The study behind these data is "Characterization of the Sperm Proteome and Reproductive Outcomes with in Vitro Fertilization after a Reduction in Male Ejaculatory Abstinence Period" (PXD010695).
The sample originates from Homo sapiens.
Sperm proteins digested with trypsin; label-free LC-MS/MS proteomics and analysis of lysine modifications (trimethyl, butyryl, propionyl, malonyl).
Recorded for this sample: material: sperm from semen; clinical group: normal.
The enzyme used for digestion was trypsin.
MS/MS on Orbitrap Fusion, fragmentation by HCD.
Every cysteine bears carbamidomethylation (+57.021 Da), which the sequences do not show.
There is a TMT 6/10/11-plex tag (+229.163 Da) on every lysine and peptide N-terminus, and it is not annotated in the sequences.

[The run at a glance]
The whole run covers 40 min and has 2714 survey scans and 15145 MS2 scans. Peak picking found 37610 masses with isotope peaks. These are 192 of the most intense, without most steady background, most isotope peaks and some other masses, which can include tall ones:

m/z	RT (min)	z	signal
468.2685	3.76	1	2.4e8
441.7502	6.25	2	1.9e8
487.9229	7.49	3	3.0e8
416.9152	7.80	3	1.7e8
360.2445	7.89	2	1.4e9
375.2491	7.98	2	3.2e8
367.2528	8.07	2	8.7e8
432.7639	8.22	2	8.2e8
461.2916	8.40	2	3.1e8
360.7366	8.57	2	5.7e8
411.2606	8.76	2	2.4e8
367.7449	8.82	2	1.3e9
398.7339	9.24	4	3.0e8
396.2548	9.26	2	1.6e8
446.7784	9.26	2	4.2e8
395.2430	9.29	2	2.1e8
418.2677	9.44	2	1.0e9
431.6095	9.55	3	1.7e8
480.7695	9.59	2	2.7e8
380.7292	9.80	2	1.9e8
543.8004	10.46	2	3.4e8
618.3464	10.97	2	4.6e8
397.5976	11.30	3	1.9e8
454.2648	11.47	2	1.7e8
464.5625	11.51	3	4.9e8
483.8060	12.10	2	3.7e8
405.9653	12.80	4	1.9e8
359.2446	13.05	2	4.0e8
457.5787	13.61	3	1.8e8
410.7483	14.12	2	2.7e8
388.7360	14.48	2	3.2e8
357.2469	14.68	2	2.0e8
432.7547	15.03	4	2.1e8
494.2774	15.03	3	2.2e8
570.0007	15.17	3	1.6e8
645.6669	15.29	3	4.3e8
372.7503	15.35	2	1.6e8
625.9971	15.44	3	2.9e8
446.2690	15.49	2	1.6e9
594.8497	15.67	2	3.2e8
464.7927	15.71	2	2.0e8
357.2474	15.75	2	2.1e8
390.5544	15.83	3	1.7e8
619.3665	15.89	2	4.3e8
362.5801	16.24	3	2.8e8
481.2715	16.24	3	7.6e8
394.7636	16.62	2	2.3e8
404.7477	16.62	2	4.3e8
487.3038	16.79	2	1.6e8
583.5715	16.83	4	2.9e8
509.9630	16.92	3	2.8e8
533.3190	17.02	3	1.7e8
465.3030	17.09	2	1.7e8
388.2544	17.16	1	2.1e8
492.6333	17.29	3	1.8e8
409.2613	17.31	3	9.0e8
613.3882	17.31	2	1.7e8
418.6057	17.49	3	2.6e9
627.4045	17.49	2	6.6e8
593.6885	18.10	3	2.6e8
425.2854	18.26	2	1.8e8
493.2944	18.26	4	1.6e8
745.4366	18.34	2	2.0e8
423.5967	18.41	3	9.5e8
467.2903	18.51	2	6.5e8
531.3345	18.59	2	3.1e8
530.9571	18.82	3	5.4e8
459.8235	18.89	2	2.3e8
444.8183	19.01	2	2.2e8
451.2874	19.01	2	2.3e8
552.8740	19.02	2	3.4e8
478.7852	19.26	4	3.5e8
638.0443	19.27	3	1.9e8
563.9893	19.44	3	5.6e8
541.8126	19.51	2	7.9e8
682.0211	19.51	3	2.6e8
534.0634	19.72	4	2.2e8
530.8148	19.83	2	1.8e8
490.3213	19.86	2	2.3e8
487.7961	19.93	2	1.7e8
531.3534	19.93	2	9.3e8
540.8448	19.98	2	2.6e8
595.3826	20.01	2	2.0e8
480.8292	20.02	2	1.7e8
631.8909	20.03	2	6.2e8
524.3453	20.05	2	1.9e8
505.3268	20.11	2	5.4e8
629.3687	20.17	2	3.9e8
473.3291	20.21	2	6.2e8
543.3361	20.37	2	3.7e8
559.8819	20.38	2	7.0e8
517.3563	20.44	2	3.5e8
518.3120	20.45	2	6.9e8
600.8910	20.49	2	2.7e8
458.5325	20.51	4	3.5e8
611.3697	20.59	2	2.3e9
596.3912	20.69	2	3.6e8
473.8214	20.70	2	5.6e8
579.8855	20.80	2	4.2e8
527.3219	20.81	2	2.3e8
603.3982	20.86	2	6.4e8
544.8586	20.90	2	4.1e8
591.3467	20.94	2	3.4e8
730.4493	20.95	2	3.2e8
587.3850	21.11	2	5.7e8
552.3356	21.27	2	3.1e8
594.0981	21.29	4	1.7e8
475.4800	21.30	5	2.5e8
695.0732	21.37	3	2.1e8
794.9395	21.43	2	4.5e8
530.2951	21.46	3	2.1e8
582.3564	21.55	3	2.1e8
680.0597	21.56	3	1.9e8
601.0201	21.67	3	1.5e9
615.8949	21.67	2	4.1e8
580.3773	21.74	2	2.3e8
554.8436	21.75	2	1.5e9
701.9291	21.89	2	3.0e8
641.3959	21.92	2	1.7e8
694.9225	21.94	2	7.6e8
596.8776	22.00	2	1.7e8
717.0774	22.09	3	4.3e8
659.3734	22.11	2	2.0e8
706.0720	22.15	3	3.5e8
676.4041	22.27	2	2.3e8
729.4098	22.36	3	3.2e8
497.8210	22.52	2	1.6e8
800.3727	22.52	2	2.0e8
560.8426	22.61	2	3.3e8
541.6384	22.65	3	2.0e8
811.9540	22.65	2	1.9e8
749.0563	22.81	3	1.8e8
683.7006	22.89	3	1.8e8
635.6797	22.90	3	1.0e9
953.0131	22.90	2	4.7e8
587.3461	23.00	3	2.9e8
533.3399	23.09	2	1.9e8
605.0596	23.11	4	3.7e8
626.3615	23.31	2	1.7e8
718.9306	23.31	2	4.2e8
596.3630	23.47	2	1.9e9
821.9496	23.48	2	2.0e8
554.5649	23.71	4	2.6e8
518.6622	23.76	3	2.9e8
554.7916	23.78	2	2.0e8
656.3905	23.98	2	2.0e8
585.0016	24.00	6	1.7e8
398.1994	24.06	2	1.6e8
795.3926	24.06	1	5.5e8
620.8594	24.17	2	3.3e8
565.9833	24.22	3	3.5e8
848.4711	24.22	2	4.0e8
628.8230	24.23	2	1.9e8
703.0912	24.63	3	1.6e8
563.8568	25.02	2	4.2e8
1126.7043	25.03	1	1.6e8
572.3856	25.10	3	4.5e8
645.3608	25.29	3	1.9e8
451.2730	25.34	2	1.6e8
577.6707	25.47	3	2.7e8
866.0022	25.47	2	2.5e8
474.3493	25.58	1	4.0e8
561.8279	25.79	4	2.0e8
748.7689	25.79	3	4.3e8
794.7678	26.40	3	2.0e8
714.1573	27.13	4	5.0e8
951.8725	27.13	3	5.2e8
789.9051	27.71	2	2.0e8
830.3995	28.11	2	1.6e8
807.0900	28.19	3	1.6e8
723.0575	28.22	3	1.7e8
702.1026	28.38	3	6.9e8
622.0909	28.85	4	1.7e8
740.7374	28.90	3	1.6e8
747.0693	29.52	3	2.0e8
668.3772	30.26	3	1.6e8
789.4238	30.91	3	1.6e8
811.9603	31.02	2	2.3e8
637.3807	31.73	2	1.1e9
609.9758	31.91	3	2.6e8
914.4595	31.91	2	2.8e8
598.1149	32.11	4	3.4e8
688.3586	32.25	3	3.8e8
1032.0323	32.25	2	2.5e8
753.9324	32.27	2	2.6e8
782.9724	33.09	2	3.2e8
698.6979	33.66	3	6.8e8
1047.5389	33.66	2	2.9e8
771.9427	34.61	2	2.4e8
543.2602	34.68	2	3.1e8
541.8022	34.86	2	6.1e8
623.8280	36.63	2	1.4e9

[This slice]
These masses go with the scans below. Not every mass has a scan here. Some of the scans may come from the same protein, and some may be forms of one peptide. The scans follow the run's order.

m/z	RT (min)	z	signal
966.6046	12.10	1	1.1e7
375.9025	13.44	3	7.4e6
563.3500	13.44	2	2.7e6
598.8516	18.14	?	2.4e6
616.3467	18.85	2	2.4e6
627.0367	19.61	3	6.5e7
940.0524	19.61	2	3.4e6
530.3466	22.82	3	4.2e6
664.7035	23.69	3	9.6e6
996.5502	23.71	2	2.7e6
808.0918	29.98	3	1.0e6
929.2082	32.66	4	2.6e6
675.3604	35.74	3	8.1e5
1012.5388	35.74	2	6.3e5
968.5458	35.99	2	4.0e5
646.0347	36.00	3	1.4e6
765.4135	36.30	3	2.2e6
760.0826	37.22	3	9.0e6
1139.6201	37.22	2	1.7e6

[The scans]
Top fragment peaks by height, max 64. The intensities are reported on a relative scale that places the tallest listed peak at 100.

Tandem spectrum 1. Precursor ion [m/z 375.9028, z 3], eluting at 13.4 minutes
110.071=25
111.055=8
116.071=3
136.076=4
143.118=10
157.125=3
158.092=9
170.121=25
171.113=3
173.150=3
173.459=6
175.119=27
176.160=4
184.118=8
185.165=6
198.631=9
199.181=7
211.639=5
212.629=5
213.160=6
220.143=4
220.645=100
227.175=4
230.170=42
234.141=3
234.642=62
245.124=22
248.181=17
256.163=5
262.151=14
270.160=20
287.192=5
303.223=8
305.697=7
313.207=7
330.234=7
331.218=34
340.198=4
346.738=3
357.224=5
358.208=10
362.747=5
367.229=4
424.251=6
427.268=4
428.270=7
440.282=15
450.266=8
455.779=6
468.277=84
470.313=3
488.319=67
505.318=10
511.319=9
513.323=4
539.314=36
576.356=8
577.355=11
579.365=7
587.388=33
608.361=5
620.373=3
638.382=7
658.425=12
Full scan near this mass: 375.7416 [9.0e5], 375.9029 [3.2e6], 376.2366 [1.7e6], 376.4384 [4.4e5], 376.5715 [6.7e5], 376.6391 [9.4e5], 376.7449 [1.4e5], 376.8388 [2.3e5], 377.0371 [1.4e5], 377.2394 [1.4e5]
Peptide call: THAVILSR (99%)
Source protein: Secernin-2 (SCRN2, Q96FV2)
Ions assigned:
ion	m/z
immonium H	110.07
int AV-28	143.12
y1-17	158.09
int AV	171.11
y1	175.12
int VI-28	185.17
int IL-28	199.18
int VI	213.16
int IL	227.18
intact tag	230.17
b2^2	234.64
y2-17	245.12
y2	262.15
b3^2	270.16
a1	303.22
b1	331.22
y3-18	357.22
y3-17	358.21
b5-18^2	367.23
a2	440.28
b2-18	450.27
b2	468.28
y4-18	470.31
y4	488.32
a3	511.32
b3	539.31
y5	587.39
b4-18	620.37
b4	638.38
y6	658.43

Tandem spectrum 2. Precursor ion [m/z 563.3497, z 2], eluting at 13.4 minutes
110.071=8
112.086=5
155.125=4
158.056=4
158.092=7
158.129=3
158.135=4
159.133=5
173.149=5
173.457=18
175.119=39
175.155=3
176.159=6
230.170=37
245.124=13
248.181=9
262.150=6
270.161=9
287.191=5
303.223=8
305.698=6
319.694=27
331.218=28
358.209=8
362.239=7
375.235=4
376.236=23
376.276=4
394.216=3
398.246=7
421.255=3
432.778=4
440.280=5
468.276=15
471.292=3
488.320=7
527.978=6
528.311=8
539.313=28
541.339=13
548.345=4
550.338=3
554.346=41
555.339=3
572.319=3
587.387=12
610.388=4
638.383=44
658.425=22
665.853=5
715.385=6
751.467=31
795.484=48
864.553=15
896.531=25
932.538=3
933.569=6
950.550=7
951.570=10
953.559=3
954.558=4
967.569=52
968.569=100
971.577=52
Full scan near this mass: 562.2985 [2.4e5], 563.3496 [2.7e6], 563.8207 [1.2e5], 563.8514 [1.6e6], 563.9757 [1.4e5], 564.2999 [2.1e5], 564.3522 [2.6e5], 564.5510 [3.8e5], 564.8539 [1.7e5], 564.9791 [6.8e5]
Same neutral mass as scan 1, in a different charge state and at about the same time. The peaks in common include scan 1's b2, b3, b4, y1, y2, y4, y5 and y6.
Peptide call: THAVILSR (99%)
Source protein: Secernin-2 (SCRN2, Q96FV2)
Ions assigned:
ion	m/z
immonium H	110.07
immonium R-17	112.09
y1-17	158.09
y1	175.12
intact tag	230.17
y2-17	245.12
y2	262.15
a1	303.22
b4^2	319.69
b1	331.22
y3-17	358.21
y3	375.24
b5^2	376.24
y7^2	398.25
int HAVI	421.26
b6^2	432.78
a2	440.28
b2	468.28
y4-17	471.29
y4	488.32
b3	539.31
precursor-18^2	554.35
y5	587.39
a4	610.39
b4	638.38
y6	658.43
b5	751.47
y7	795.48
b6	864.55
b7-18	933.57

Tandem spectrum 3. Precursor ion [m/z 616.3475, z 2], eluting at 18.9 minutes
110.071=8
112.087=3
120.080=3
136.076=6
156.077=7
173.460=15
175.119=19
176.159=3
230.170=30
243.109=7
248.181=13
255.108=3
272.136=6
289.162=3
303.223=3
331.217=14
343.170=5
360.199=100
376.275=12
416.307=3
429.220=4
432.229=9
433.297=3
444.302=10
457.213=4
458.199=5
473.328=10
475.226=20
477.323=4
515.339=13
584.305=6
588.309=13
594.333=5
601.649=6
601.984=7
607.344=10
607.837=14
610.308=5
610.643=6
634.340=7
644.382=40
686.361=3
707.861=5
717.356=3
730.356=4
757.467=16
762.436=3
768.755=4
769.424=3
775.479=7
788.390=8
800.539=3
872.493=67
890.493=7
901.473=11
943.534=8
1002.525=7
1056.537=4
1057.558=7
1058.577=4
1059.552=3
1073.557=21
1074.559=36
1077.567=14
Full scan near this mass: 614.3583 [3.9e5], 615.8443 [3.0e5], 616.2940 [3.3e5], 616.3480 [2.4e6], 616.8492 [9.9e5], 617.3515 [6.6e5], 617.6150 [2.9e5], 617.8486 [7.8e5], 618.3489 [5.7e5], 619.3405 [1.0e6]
Peptide call: TLAEIN[Deamidated]ANR (99%)
Source protein: Cytoplasmic dynein 1 intermediate chain 2 (DYNC1I2, Q13409)
Ions assigned:
ion	m/z
immonium R-17	112.09
y1	175.12
intact tag	230.17
y2-17	272.14
y2	289.16
a1	303.22
b1	331.22
y3-17	343.17
y3	360.20
a2	416.31
b2	444.30
y4-18	457.21
y4-17	458.20
y4	475.23
b3	515.34
y5	588.31
precursor-18^2	607.34
precursor-17^2	607.84
b4	644.38
y6	717.36
b5	757.47
y7	788.39
b6	872.49
y8	901.47
b7	943.53

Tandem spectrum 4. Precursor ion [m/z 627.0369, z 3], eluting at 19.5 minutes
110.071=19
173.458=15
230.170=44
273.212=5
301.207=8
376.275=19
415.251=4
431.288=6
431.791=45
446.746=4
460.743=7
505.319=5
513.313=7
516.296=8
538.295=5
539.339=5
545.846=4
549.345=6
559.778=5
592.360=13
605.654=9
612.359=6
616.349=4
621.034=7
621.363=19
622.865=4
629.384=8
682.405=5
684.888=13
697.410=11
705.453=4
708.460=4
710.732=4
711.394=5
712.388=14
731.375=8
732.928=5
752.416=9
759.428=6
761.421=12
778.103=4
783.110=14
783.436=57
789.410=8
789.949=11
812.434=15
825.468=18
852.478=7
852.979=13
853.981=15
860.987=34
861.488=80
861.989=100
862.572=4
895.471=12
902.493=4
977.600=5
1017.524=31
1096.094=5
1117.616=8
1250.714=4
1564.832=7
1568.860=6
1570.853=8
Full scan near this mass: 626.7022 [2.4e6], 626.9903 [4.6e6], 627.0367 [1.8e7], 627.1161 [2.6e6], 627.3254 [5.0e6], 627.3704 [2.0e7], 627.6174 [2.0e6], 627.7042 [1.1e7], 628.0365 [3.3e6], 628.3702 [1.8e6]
Peptide call: ANTLCIDKEK (99%)
Source protein: Tektin-5 (TEKT5, Q96M29)
Ions assigned:
ion	m/z
intact tag	230.17
a1	273.21
b1	301.21
y1	376.28
b2	415.25
y3^2	431.79
y2	505.32
b3	516.30
y5^2	545.85
b4-17	612.36
precursor-18^3	621.03
precursor-17^3	621.36
b4	629.38
y7^2	682.41
y8^2	732.93
b9^2	752.42
a5	761.42
b5	789.41
y9^2	789.95
y3	862.57
b6	902.49
y4	977.60
b7	1017.52
y6	1250.71

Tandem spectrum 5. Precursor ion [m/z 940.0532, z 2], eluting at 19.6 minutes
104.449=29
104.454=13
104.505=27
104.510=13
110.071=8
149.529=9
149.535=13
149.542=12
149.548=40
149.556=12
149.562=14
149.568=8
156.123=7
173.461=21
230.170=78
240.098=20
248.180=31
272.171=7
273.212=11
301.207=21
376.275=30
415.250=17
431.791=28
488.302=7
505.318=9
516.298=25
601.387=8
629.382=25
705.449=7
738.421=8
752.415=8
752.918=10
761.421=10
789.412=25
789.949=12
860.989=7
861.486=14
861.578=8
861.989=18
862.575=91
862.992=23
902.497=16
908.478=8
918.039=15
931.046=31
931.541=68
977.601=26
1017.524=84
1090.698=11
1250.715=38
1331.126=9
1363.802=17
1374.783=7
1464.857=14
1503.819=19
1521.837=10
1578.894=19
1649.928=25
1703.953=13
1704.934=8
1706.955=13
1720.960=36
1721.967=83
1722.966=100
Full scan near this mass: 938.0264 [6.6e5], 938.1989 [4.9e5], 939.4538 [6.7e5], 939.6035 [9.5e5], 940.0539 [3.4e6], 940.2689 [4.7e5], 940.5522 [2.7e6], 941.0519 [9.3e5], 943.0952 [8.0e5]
Same neutral mass as scan 4, in a different charge state and at about the same time. Shared peaks include scan 4's b7, b9^2, y1, y2, y3, y4, y6 and y9^2.
Peptide call: ANTLCIDKEK (99%)
Source protein: Tektin-5 (TEKT5, Q96M29)
Ions assigned:
ion	m/z
intact tag	230.17
a1	273.21
b1	301.21
y1	376.28
b2	415.25
a3	488.30
y2	505.32
b3	516.30
a4	601.39
b4	629.38
b9^2	752.42
b9^2+i	752.92
a5	761.42
b5	789.41
y9^2	789.95
y3	862.58
b6	902.50
precursor-18^2	931.05
precursor-17^2	931.54
y4	977.60
b7	1017.52
y6	1250.72
y7	1363.80
b8	1374.78
y8	1464.86
b9	1503.82
y9	1578.89

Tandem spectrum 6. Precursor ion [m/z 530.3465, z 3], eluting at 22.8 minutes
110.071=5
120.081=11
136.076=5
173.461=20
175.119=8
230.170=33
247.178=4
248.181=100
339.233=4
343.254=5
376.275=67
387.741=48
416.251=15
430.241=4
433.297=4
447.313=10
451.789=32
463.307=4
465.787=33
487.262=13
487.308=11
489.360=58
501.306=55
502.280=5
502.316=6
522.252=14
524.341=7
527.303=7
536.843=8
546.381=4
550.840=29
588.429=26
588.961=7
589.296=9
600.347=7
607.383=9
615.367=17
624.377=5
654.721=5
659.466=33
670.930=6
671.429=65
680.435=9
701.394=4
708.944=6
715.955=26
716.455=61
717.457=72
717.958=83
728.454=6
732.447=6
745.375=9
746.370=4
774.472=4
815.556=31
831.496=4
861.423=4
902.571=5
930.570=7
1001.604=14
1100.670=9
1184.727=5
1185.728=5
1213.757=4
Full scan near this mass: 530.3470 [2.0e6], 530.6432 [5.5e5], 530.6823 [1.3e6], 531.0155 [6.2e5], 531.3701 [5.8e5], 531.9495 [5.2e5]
Peptide call: unidentified

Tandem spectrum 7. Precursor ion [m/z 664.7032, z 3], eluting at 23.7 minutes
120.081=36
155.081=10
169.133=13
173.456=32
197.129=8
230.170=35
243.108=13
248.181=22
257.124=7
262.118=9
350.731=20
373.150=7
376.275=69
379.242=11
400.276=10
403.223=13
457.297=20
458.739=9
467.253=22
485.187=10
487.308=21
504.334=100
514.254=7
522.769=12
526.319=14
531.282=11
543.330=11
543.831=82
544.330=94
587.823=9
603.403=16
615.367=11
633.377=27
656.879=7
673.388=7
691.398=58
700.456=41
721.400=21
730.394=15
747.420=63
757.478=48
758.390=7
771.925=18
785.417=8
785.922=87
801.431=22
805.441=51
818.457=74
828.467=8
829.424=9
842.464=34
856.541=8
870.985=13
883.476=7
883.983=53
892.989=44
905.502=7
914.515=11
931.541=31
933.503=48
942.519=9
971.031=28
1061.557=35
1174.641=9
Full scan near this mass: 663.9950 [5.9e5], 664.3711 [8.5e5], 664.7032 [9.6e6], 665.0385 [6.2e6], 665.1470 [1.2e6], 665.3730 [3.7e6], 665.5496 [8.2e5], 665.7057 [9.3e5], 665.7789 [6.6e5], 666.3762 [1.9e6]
Peptide call: GLGSFNQQLANEQK (99%)
Source protein: RIB43A-like with coiled-coils protein 1 (RIBC1, Q8N443)
Ions assigned:
ion	m/z
immonium F	120.08
intact tag	230.17
int NQ	243.11
int QQ	257.12
int FN	262.12
y1	376.28
b2	400.28
b3	457.30
y2-17	487.31
y2	504.33
b4-18	526.32
b4	544.33
y3-18	615.37
y3	633.38
b5-18	673.39
b5	691.40
y4-17	730.39
y4	747.42
y5-17	801.43
b6	805.44
y5	818.46
a7	905.50
y6-17	914.52
y6	931.54
b7	933.50
b8	1061.56
b9	1174.64

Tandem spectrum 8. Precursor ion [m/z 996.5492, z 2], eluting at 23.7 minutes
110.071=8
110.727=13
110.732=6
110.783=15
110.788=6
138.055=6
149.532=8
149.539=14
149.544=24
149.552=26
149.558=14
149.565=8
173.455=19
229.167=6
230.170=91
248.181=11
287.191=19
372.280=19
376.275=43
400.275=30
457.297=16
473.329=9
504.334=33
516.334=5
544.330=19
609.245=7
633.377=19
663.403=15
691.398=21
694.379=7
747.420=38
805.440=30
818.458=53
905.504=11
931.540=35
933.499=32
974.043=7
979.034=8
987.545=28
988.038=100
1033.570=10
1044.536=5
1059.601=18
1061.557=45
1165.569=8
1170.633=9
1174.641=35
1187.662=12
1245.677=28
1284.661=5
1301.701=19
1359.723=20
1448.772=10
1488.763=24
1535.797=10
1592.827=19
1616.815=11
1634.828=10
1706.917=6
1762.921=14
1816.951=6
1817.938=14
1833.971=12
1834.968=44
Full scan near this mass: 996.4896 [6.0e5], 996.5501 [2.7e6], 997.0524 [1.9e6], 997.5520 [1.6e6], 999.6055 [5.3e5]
The same neutral mass as scan 7, in a different charge state and at about the same time. The peaks in common include scan 7's b8, b9, y1, y2, y3, y4, y5 and y6.
Peptide call: GLGSFNQQLANEQK (99%)
Source protein: RIB43A-like with coiled-coils protein 1 (RIBC1, Q8N443)
Ions assigned:
ion	m/z
intact tag	230.17
b1	287.19
a2	372.28
y1	376.28
b2	400.28
b3	457.30
y2	504.33
a4	516.33
b4	544.33
y3	633.38
a5	663.40
b5	691.40
y4	747.42
b6	805.44
y5	818.46
a7	905.50
y6	931.54
b7	933.50
precursor-18^2	987.55
precursor-17^2	988.04
b8-17	1044.54
y7	1059.60
b8	1061.56
y8-17	1170.63
b9	1174.64
y8	1187.66
b10	1245.68
y9	1301.70
b11	1359.72
y10	1448.77
b12	1488.76
y11	1535.80
y12	1592.83
b13	1616.82

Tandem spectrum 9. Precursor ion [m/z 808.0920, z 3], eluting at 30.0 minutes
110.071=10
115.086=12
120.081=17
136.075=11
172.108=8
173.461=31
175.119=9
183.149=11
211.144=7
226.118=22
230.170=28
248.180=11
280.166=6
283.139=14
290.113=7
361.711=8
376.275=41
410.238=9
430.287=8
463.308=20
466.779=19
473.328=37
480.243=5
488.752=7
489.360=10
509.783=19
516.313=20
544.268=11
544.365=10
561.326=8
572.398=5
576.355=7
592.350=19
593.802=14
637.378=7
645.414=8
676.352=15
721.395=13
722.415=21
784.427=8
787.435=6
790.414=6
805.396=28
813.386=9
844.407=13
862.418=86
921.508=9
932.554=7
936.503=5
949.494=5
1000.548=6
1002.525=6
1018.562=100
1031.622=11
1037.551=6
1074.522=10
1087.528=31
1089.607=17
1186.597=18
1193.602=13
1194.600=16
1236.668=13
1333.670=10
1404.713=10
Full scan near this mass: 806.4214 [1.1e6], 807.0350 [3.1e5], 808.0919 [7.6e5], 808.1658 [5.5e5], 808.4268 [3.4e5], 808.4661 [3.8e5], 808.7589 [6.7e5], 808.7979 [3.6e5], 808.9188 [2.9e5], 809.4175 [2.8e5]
Peptide call: TVMDEGPQVFAPLSEESK (99%)
Source protein: Centromere/kinetochore protein zw10 homolog (ZW10, O43264)
Ions assigned:
ion	m/z
immonium F	120.08
int PL-28	183.15
int PL	211.14
int PQ	226.12
intact tag	230.17
int GPQ	283.14
y1	376.28
b2	430.29
y2	463.31
y7^2	509.78
b3	561.33
y3	592.35
b4	676.35
y4	721.40
y5-18	790.41
b5	805.40
b6-18	844.41
b6	862.42
y6	921.51
y7-18	1000.55
y7	1018.56
b8	1087.53
y8	1089.61
b9	1186.60
y9	1236.67
b10	1333.67
b11	1404.71

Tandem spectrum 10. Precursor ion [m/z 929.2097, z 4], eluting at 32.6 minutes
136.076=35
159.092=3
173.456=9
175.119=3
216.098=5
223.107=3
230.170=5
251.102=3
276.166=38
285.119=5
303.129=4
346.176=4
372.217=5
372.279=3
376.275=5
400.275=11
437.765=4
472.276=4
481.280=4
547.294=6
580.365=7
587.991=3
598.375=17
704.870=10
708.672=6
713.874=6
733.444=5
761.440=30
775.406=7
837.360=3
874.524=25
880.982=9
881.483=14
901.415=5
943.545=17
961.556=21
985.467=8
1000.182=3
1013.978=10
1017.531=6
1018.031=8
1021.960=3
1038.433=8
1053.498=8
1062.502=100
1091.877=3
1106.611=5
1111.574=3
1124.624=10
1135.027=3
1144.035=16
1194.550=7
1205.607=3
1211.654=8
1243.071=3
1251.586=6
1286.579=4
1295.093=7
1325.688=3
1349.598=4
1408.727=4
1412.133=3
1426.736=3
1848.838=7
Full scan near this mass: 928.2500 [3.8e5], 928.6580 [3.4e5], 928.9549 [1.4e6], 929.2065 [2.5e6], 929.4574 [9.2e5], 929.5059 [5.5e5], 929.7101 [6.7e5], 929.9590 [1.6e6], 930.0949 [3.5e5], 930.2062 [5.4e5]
Peptide call: GLPTYLSYSNTYPGPASLQYFSGEDLDRDTR selected as M+1 (99%)
Source protein: RIB43A-like with coiled-coils protein 1 (RIBC1, Q8N443)
Ions assigned:
ion	m/z
immonium Y	136.08
y1	175.12
int NT	216.10
int SY-28	223.11
intact tag	230.17
int SY	251.10
y2	276.17
int SNT-18	285.12
int SNT	303.13
a2	372.28
b2	400.28
y4	547.29
b4-18	580.37
b4	598.38
y19^3	708.67
a5	733.44
b5	761.44
y6	775.41
b6	874.52
y15^2	901.42
b7-18	943.55
b7	961.56
y17^2	985.47
y18^2	1013.98
y19-18^2	1053.50
y19^2	1062.50
b8-18	1106.61
b8	1124.62
y20-18^2	1135.03
y20^2	1144.04
y21^2	1194.55
b9	1211.65
y22-17^2	1243.07
y22^2	1251.59
y23-17^2	1286.58
y23^2	1295.09
b10	1325.69
b11-18	1408.73
b11	1426.74

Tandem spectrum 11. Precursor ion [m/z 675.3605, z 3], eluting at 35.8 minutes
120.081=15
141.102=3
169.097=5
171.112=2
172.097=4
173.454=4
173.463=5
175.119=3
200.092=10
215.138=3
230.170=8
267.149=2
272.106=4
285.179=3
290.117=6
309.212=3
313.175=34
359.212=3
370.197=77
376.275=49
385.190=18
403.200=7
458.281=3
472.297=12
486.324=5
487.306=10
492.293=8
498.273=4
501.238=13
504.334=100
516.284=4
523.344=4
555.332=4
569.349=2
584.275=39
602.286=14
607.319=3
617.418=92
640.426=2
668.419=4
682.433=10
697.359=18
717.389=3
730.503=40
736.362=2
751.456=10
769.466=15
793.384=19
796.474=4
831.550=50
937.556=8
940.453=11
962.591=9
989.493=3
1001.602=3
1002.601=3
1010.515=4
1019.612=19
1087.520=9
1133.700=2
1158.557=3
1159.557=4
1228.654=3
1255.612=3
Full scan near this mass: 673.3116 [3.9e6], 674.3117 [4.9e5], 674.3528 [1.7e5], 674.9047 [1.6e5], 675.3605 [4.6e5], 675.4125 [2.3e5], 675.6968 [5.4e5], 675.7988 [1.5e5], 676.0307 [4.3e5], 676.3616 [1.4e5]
Peptide call: ELPLSPAFFGEDGIFR (99%)
Source protein: Pre-B-cell leukemia transcription factor-interacting protein 1 (PBXIP1, Q96AQ6)
Ions assigned:
ion	m/z
immonium F	120.08
y1	175.12
intact tag	230.17
b1	359.21
b2	472.30
y4	492.29
b3	569.35
y5	607.32
b4	682.43
y6	736.36
b5-18	751.46
b5	769.47
y7	793.38
b7	937.56
y8	940.45
y9	1087.52
y10	1158.56
y10+i	1159.56
y11	1255.61

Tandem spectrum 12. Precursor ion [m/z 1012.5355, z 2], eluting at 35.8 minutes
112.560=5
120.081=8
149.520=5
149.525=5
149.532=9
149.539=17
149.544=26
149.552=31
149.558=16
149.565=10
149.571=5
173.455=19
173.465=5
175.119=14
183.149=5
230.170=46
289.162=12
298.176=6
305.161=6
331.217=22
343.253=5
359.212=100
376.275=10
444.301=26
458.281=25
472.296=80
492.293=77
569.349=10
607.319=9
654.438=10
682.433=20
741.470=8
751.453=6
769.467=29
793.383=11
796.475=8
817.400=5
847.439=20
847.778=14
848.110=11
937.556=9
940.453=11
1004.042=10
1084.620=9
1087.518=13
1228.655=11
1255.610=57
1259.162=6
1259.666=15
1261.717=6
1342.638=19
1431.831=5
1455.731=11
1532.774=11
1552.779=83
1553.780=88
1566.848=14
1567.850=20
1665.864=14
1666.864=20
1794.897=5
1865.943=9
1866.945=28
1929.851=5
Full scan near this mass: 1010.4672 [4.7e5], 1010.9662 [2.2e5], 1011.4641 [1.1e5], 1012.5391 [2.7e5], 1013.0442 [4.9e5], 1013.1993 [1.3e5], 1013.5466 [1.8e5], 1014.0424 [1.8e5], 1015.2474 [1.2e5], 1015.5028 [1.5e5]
The same neutral mass as scan 11, at another charge and at about the same time. Recurring here: that scan's b7, y1, y4, y5, y7, y8, y9 and y11.
Peptide call: ELPLSPAFFGEDGIFR (99%)
Source protein: Pre-B-cell leukemia transcription factor-interacting protein 1 (PBXIP1, Q96AQ6)
Ions assigned:
ion	m/z
immonium F	120.08
y1	175.12
intact tag	230.17
int PLS	298.18
y2-17	305.16
a1	331.22
b1	359.21
a2	444.30
b2	472.30
y4	492.29
b3	569.35
y5	607.32
a4	654.44
b4	682.43
a5	741.47
b5-18	751.45
b5	769.47
y7	793.38
b7	937.56
y8	940.45
b8	1084.62
y9	1087.52
y11	1255.61
y12	1342.64
y13	1455.73
b12	1532.77
y14	1552.78
y14+i	1553.78
y15	1665.86
y15+i	1666.86

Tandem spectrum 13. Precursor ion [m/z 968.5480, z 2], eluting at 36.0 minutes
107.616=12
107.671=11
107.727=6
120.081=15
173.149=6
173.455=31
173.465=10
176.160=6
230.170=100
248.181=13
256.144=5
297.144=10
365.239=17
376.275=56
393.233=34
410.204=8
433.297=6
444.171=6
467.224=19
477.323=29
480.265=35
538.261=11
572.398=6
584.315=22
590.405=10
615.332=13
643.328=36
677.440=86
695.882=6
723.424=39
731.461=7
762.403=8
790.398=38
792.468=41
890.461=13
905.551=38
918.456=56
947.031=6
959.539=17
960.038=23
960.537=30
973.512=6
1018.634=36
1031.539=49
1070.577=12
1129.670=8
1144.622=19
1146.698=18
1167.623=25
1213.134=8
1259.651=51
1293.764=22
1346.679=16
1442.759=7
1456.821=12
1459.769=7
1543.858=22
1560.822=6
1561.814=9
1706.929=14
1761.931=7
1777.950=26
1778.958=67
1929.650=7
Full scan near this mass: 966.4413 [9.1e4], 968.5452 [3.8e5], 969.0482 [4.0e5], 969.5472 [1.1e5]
Peptide call: YSYFQLLDSLTK (99%)
Source protein: Bifunctional peptidase and (3S)-lysyl hydroxylase JMJD7 (JMJD7, P0C870)
Ions assigned:
ion	m/z
immonium F	120.08
intact tag	230.17
a1	365.24
y1	376.28
b1	393.23
y2	477.32
b2	480.27
y3-18	572.40
y3	590.41
a3	615.33
b3	643.33
y4	677.44
a4	762.40
b4	790.40
y5	792.47
a5	890.46
y6	905.55
b5	918.46
precursor-18^2	959.54
precursor-17^2	960.04
precursor-17^2+i	960.54
y7	1018.63
b6	1031.54
y8-17	1129.67
b7	1144.62
y8	1146.70
b8	1259.65
y9	1293.76
b9	1346.68
y10	1456.82
b10	1459.77
y11	1543.86
b11	1560.82
b11+i	1561.81

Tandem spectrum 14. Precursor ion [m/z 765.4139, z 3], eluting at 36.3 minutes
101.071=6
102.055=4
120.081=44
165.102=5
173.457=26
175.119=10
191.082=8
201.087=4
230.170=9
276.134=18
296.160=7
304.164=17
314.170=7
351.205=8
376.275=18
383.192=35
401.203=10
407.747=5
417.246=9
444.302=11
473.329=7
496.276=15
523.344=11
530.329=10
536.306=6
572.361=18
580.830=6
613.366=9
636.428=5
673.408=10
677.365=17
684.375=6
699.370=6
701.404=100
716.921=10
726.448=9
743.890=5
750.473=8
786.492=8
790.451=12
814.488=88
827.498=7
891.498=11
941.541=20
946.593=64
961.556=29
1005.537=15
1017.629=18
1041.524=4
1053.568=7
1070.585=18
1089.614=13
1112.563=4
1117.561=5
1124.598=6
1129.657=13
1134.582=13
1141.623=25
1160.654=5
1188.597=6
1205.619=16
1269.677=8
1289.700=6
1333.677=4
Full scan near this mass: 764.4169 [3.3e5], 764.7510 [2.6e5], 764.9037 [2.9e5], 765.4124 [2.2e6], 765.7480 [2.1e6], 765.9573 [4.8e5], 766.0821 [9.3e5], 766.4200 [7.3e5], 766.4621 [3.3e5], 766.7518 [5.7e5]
Peptide call: TLQEIFQAENTIM[Oxidation]LLER (99%)
Source protein: Tektin-5 (TEKT5, Q96M29)
Ions assigned:
ion	m/z
immonium Q	101.07
immonium E	102.06
immonium F	120.08
y1	175.12
int AE	201.09
intact tag	230.17
int FQ	276.13
y2	304.16
y3	417.25
b2	444.30
y4	530.33
b3	572.36
y5-64	613.37
a4	673.41
y5	677.37
b4-17	684.38
b4	701.40
y6-64	726.45
a5	786.49
y6	790.45
b5	814.49
y7-64	827.50
y7	891.50
y8-64	941.54
b6	961.56
y8	1005.54
y9-64	1070.59
b7	1089.61
y9-17	1117.56
y9	1134.58
y10-64	1141.62
b8	1160.65
y10-17	1188.60
y10	1205.62
y11-64	1269.68
b9	1289.70
y11	1333.68

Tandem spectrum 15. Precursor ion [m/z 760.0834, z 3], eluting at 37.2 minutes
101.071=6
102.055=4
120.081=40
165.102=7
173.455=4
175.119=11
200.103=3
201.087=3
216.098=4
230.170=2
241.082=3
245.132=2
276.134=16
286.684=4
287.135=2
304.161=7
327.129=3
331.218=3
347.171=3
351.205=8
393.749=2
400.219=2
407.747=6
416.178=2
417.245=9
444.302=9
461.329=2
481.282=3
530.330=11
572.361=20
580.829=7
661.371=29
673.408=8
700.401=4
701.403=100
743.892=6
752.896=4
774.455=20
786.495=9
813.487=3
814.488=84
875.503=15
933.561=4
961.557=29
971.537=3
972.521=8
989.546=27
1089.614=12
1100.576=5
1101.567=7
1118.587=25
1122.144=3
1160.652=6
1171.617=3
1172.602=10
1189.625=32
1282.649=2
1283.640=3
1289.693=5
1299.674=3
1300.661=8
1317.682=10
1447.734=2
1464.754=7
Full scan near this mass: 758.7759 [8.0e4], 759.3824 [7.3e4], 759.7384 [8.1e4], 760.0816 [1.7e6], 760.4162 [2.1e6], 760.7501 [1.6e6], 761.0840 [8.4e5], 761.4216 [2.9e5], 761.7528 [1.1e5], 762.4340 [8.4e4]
Relative to scan 14, this peptide measures about 15.99 Da lighter. The peaks in common include that scan's b6, b7, b8, b9, y1, y2, y3 and y4. Shifted by that mass: scan 14's y5 to 661.37, y6 to 774.46, y7 to 875.50, y8 to 989.55, y9 to 1118.59.
Peptide call: TLQEIFQAENTIMLLER (99%)
Source protein: Tektin-5 (TEKT5, Q96M29)
Ions assigned:
ion	m/z
immonium Q	101.07
immonium E	102.06
immonium F	120.08
y1	175.12
int QA	200.10
int AE	201.09
int NT	216.10
intact tag	230.17
int IM	245.13
int FQ	276.13
y2-17	287.14
y2	304.16
b1	331.22
int FQA	347.17
y3-17	400.22
int AENT	416.18
y3	417.25
b2	444.30
y4	530.33
b3	572.36
y5	661.37
a4	673.41
b4	701.40
y6	774.46
a5	786.50
b5	814.49
y7	875.50
a6	933.56
b6	961.56
y8-18	971.54
y8-17	972.52
y8	989.55
b7	1089.61
y9-18	1100.58
y9-17	1101.57
y9	1118.59
b8	1160.65
y10-18	1171.62
y10-17	1172.60
y10	1189.63
b9	1289.69
y11-18	1299.67
y11-17	1300.66
y11	1317.68
y12-17	1447.73
y12	1464.75

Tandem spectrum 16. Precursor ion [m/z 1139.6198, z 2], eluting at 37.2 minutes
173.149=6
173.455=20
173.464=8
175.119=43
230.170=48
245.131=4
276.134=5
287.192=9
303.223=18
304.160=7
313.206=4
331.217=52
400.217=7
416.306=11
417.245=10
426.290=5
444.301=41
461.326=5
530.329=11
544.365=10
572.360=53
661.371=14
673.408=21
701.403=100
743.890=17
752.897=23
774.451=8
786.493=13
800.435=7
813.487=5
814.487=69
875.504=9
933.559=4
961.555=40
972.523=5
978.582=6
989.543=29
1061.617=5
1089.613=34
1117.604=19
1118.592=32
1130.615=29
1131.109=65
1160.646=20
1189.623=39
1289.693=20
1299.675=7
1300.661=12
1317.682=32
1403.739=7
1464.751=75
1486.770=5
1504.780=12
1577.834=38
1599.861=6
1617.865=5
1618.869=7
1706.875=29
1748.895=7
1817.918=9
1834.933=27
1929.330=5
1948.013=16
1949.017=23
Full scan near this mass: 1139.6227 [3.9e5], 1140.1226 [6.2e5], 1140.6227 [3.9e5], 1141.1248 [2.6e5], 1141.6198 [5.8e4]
The same neutral mass as scan 15, at another charge and at about the same time. The peaks in common include that scan's y5, y6, y7, y8, y9, y10, y11 and y12.
Peptide call: TLQEIFQAENTIMLLER (99%)
Source protein: Tektin-5 (TEKT5, Q96M29)
Ions assigned:
ion	m/z
y1	175.12
intact tag	230.17
int IM	245.13
int FQ	276.13
a1	303.22
y2	304.16
b1	331.22
y3-17	400.22
a2	416.31
y3	417.25
b2-18	426.29
b2	444.30
y4	530.33
a3	544.37
b3	572.36
y5	661.37
a4	673.41
b4	701.40
y6	774.45
a5	786.49
b5	814.49
y7	875.50
a6	933.56
b6	961.56
y8-17	972.52
y8	989.54
a7	1061.62
b7	1089.61
y9	1118.59
precursor-18^2	1130.62
precursor-17^2	1131.11
b8	1160.65
y10	1189.62
b9	1289.69
y11-18	1299.68
y11-17	1300.66
y11	1317.68
b10	1403.74
y12	1464.75
b11-18	1486.77
b11	1504.78
y13	1577.83
b12-18	1599.86
b12	1617.87
b12+i	1618.87
y14	1706.88
b13	1748.90
y15-17	1817.92
y15	1834.93
y16	1948.01
y16+i	1949.02

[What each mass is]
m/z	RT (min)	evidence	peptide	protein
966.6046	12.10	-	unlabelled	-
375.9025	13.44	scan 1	THAVILSR	SCRN2
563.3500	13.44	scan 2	THAVILSR	SCRN2
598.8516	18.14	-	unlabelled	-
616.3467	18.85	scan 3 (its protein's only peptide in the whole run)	TLAEIN[Deamidated]ANR	DYNC1I2 (rests on one peptide)
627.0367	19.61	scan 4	ANTLCIDKEK	TEKT5
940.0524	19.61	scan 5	ANTLCIDKEK	TEKT5
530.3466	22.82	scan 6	unlabelled	-
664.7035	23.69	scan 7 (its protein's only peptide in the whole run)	GLGSFNQQLANEQK	RIBC1 (rests on one peptide)
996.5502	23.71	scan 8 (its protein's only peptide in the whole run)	GLGSFNQQLANEQK	RIBC1 (rests on one peptide)
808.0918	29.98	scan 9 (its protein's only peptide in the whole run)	TVMDEGPQVFAPLSEESK	ZW10 (rests on one peptide)
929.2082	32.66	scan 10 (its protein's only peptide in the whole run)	GLPTYLSYSNTYPGPASLQYFSGEDLDRDTR selected as M+1	RIBC1 (rests on one peptide)
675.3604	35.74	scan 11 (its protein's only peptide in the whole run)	ELPLSPAFFGEDGIFR	PBXIP1 (rests on one peptide)
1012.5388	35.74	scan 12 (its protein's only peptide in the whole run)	ELPLSPAFFGEDGIFR	PBXIP1 (rests on one peptide)
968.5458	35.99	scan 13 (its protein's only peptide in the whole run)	YSYFQLLDSLTK	JMJD7 (rests on one peptide)
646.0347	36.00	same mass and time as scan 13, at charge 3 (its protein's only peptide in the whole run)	YSYFQLLDSLTK	JMJD7 (rests on one peptide)
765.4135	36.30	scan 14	TLQEIFQAENTIM[Oxidation]LLER	TEKT5
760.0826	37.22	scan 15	TLQEIFQAENTIMLLER	TEKT5
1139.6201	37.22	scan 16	TLQEIFQAENTIMLLER	TEKT5

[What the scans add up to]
- Scans 4, 5, 14, 15 and 16: 2 peptides of Tektin-5 (TEKT5, Q96M29). These scans cover residues 363-379 and 458-467 of its 485 residues.
- Scans 7, 8 and 10: 2 peptides of RIB43A-like with coiled-coils protein 1 (RIBC1, Q8N443). These scans cover residues 122-152 and 338-351 of its 379 residues.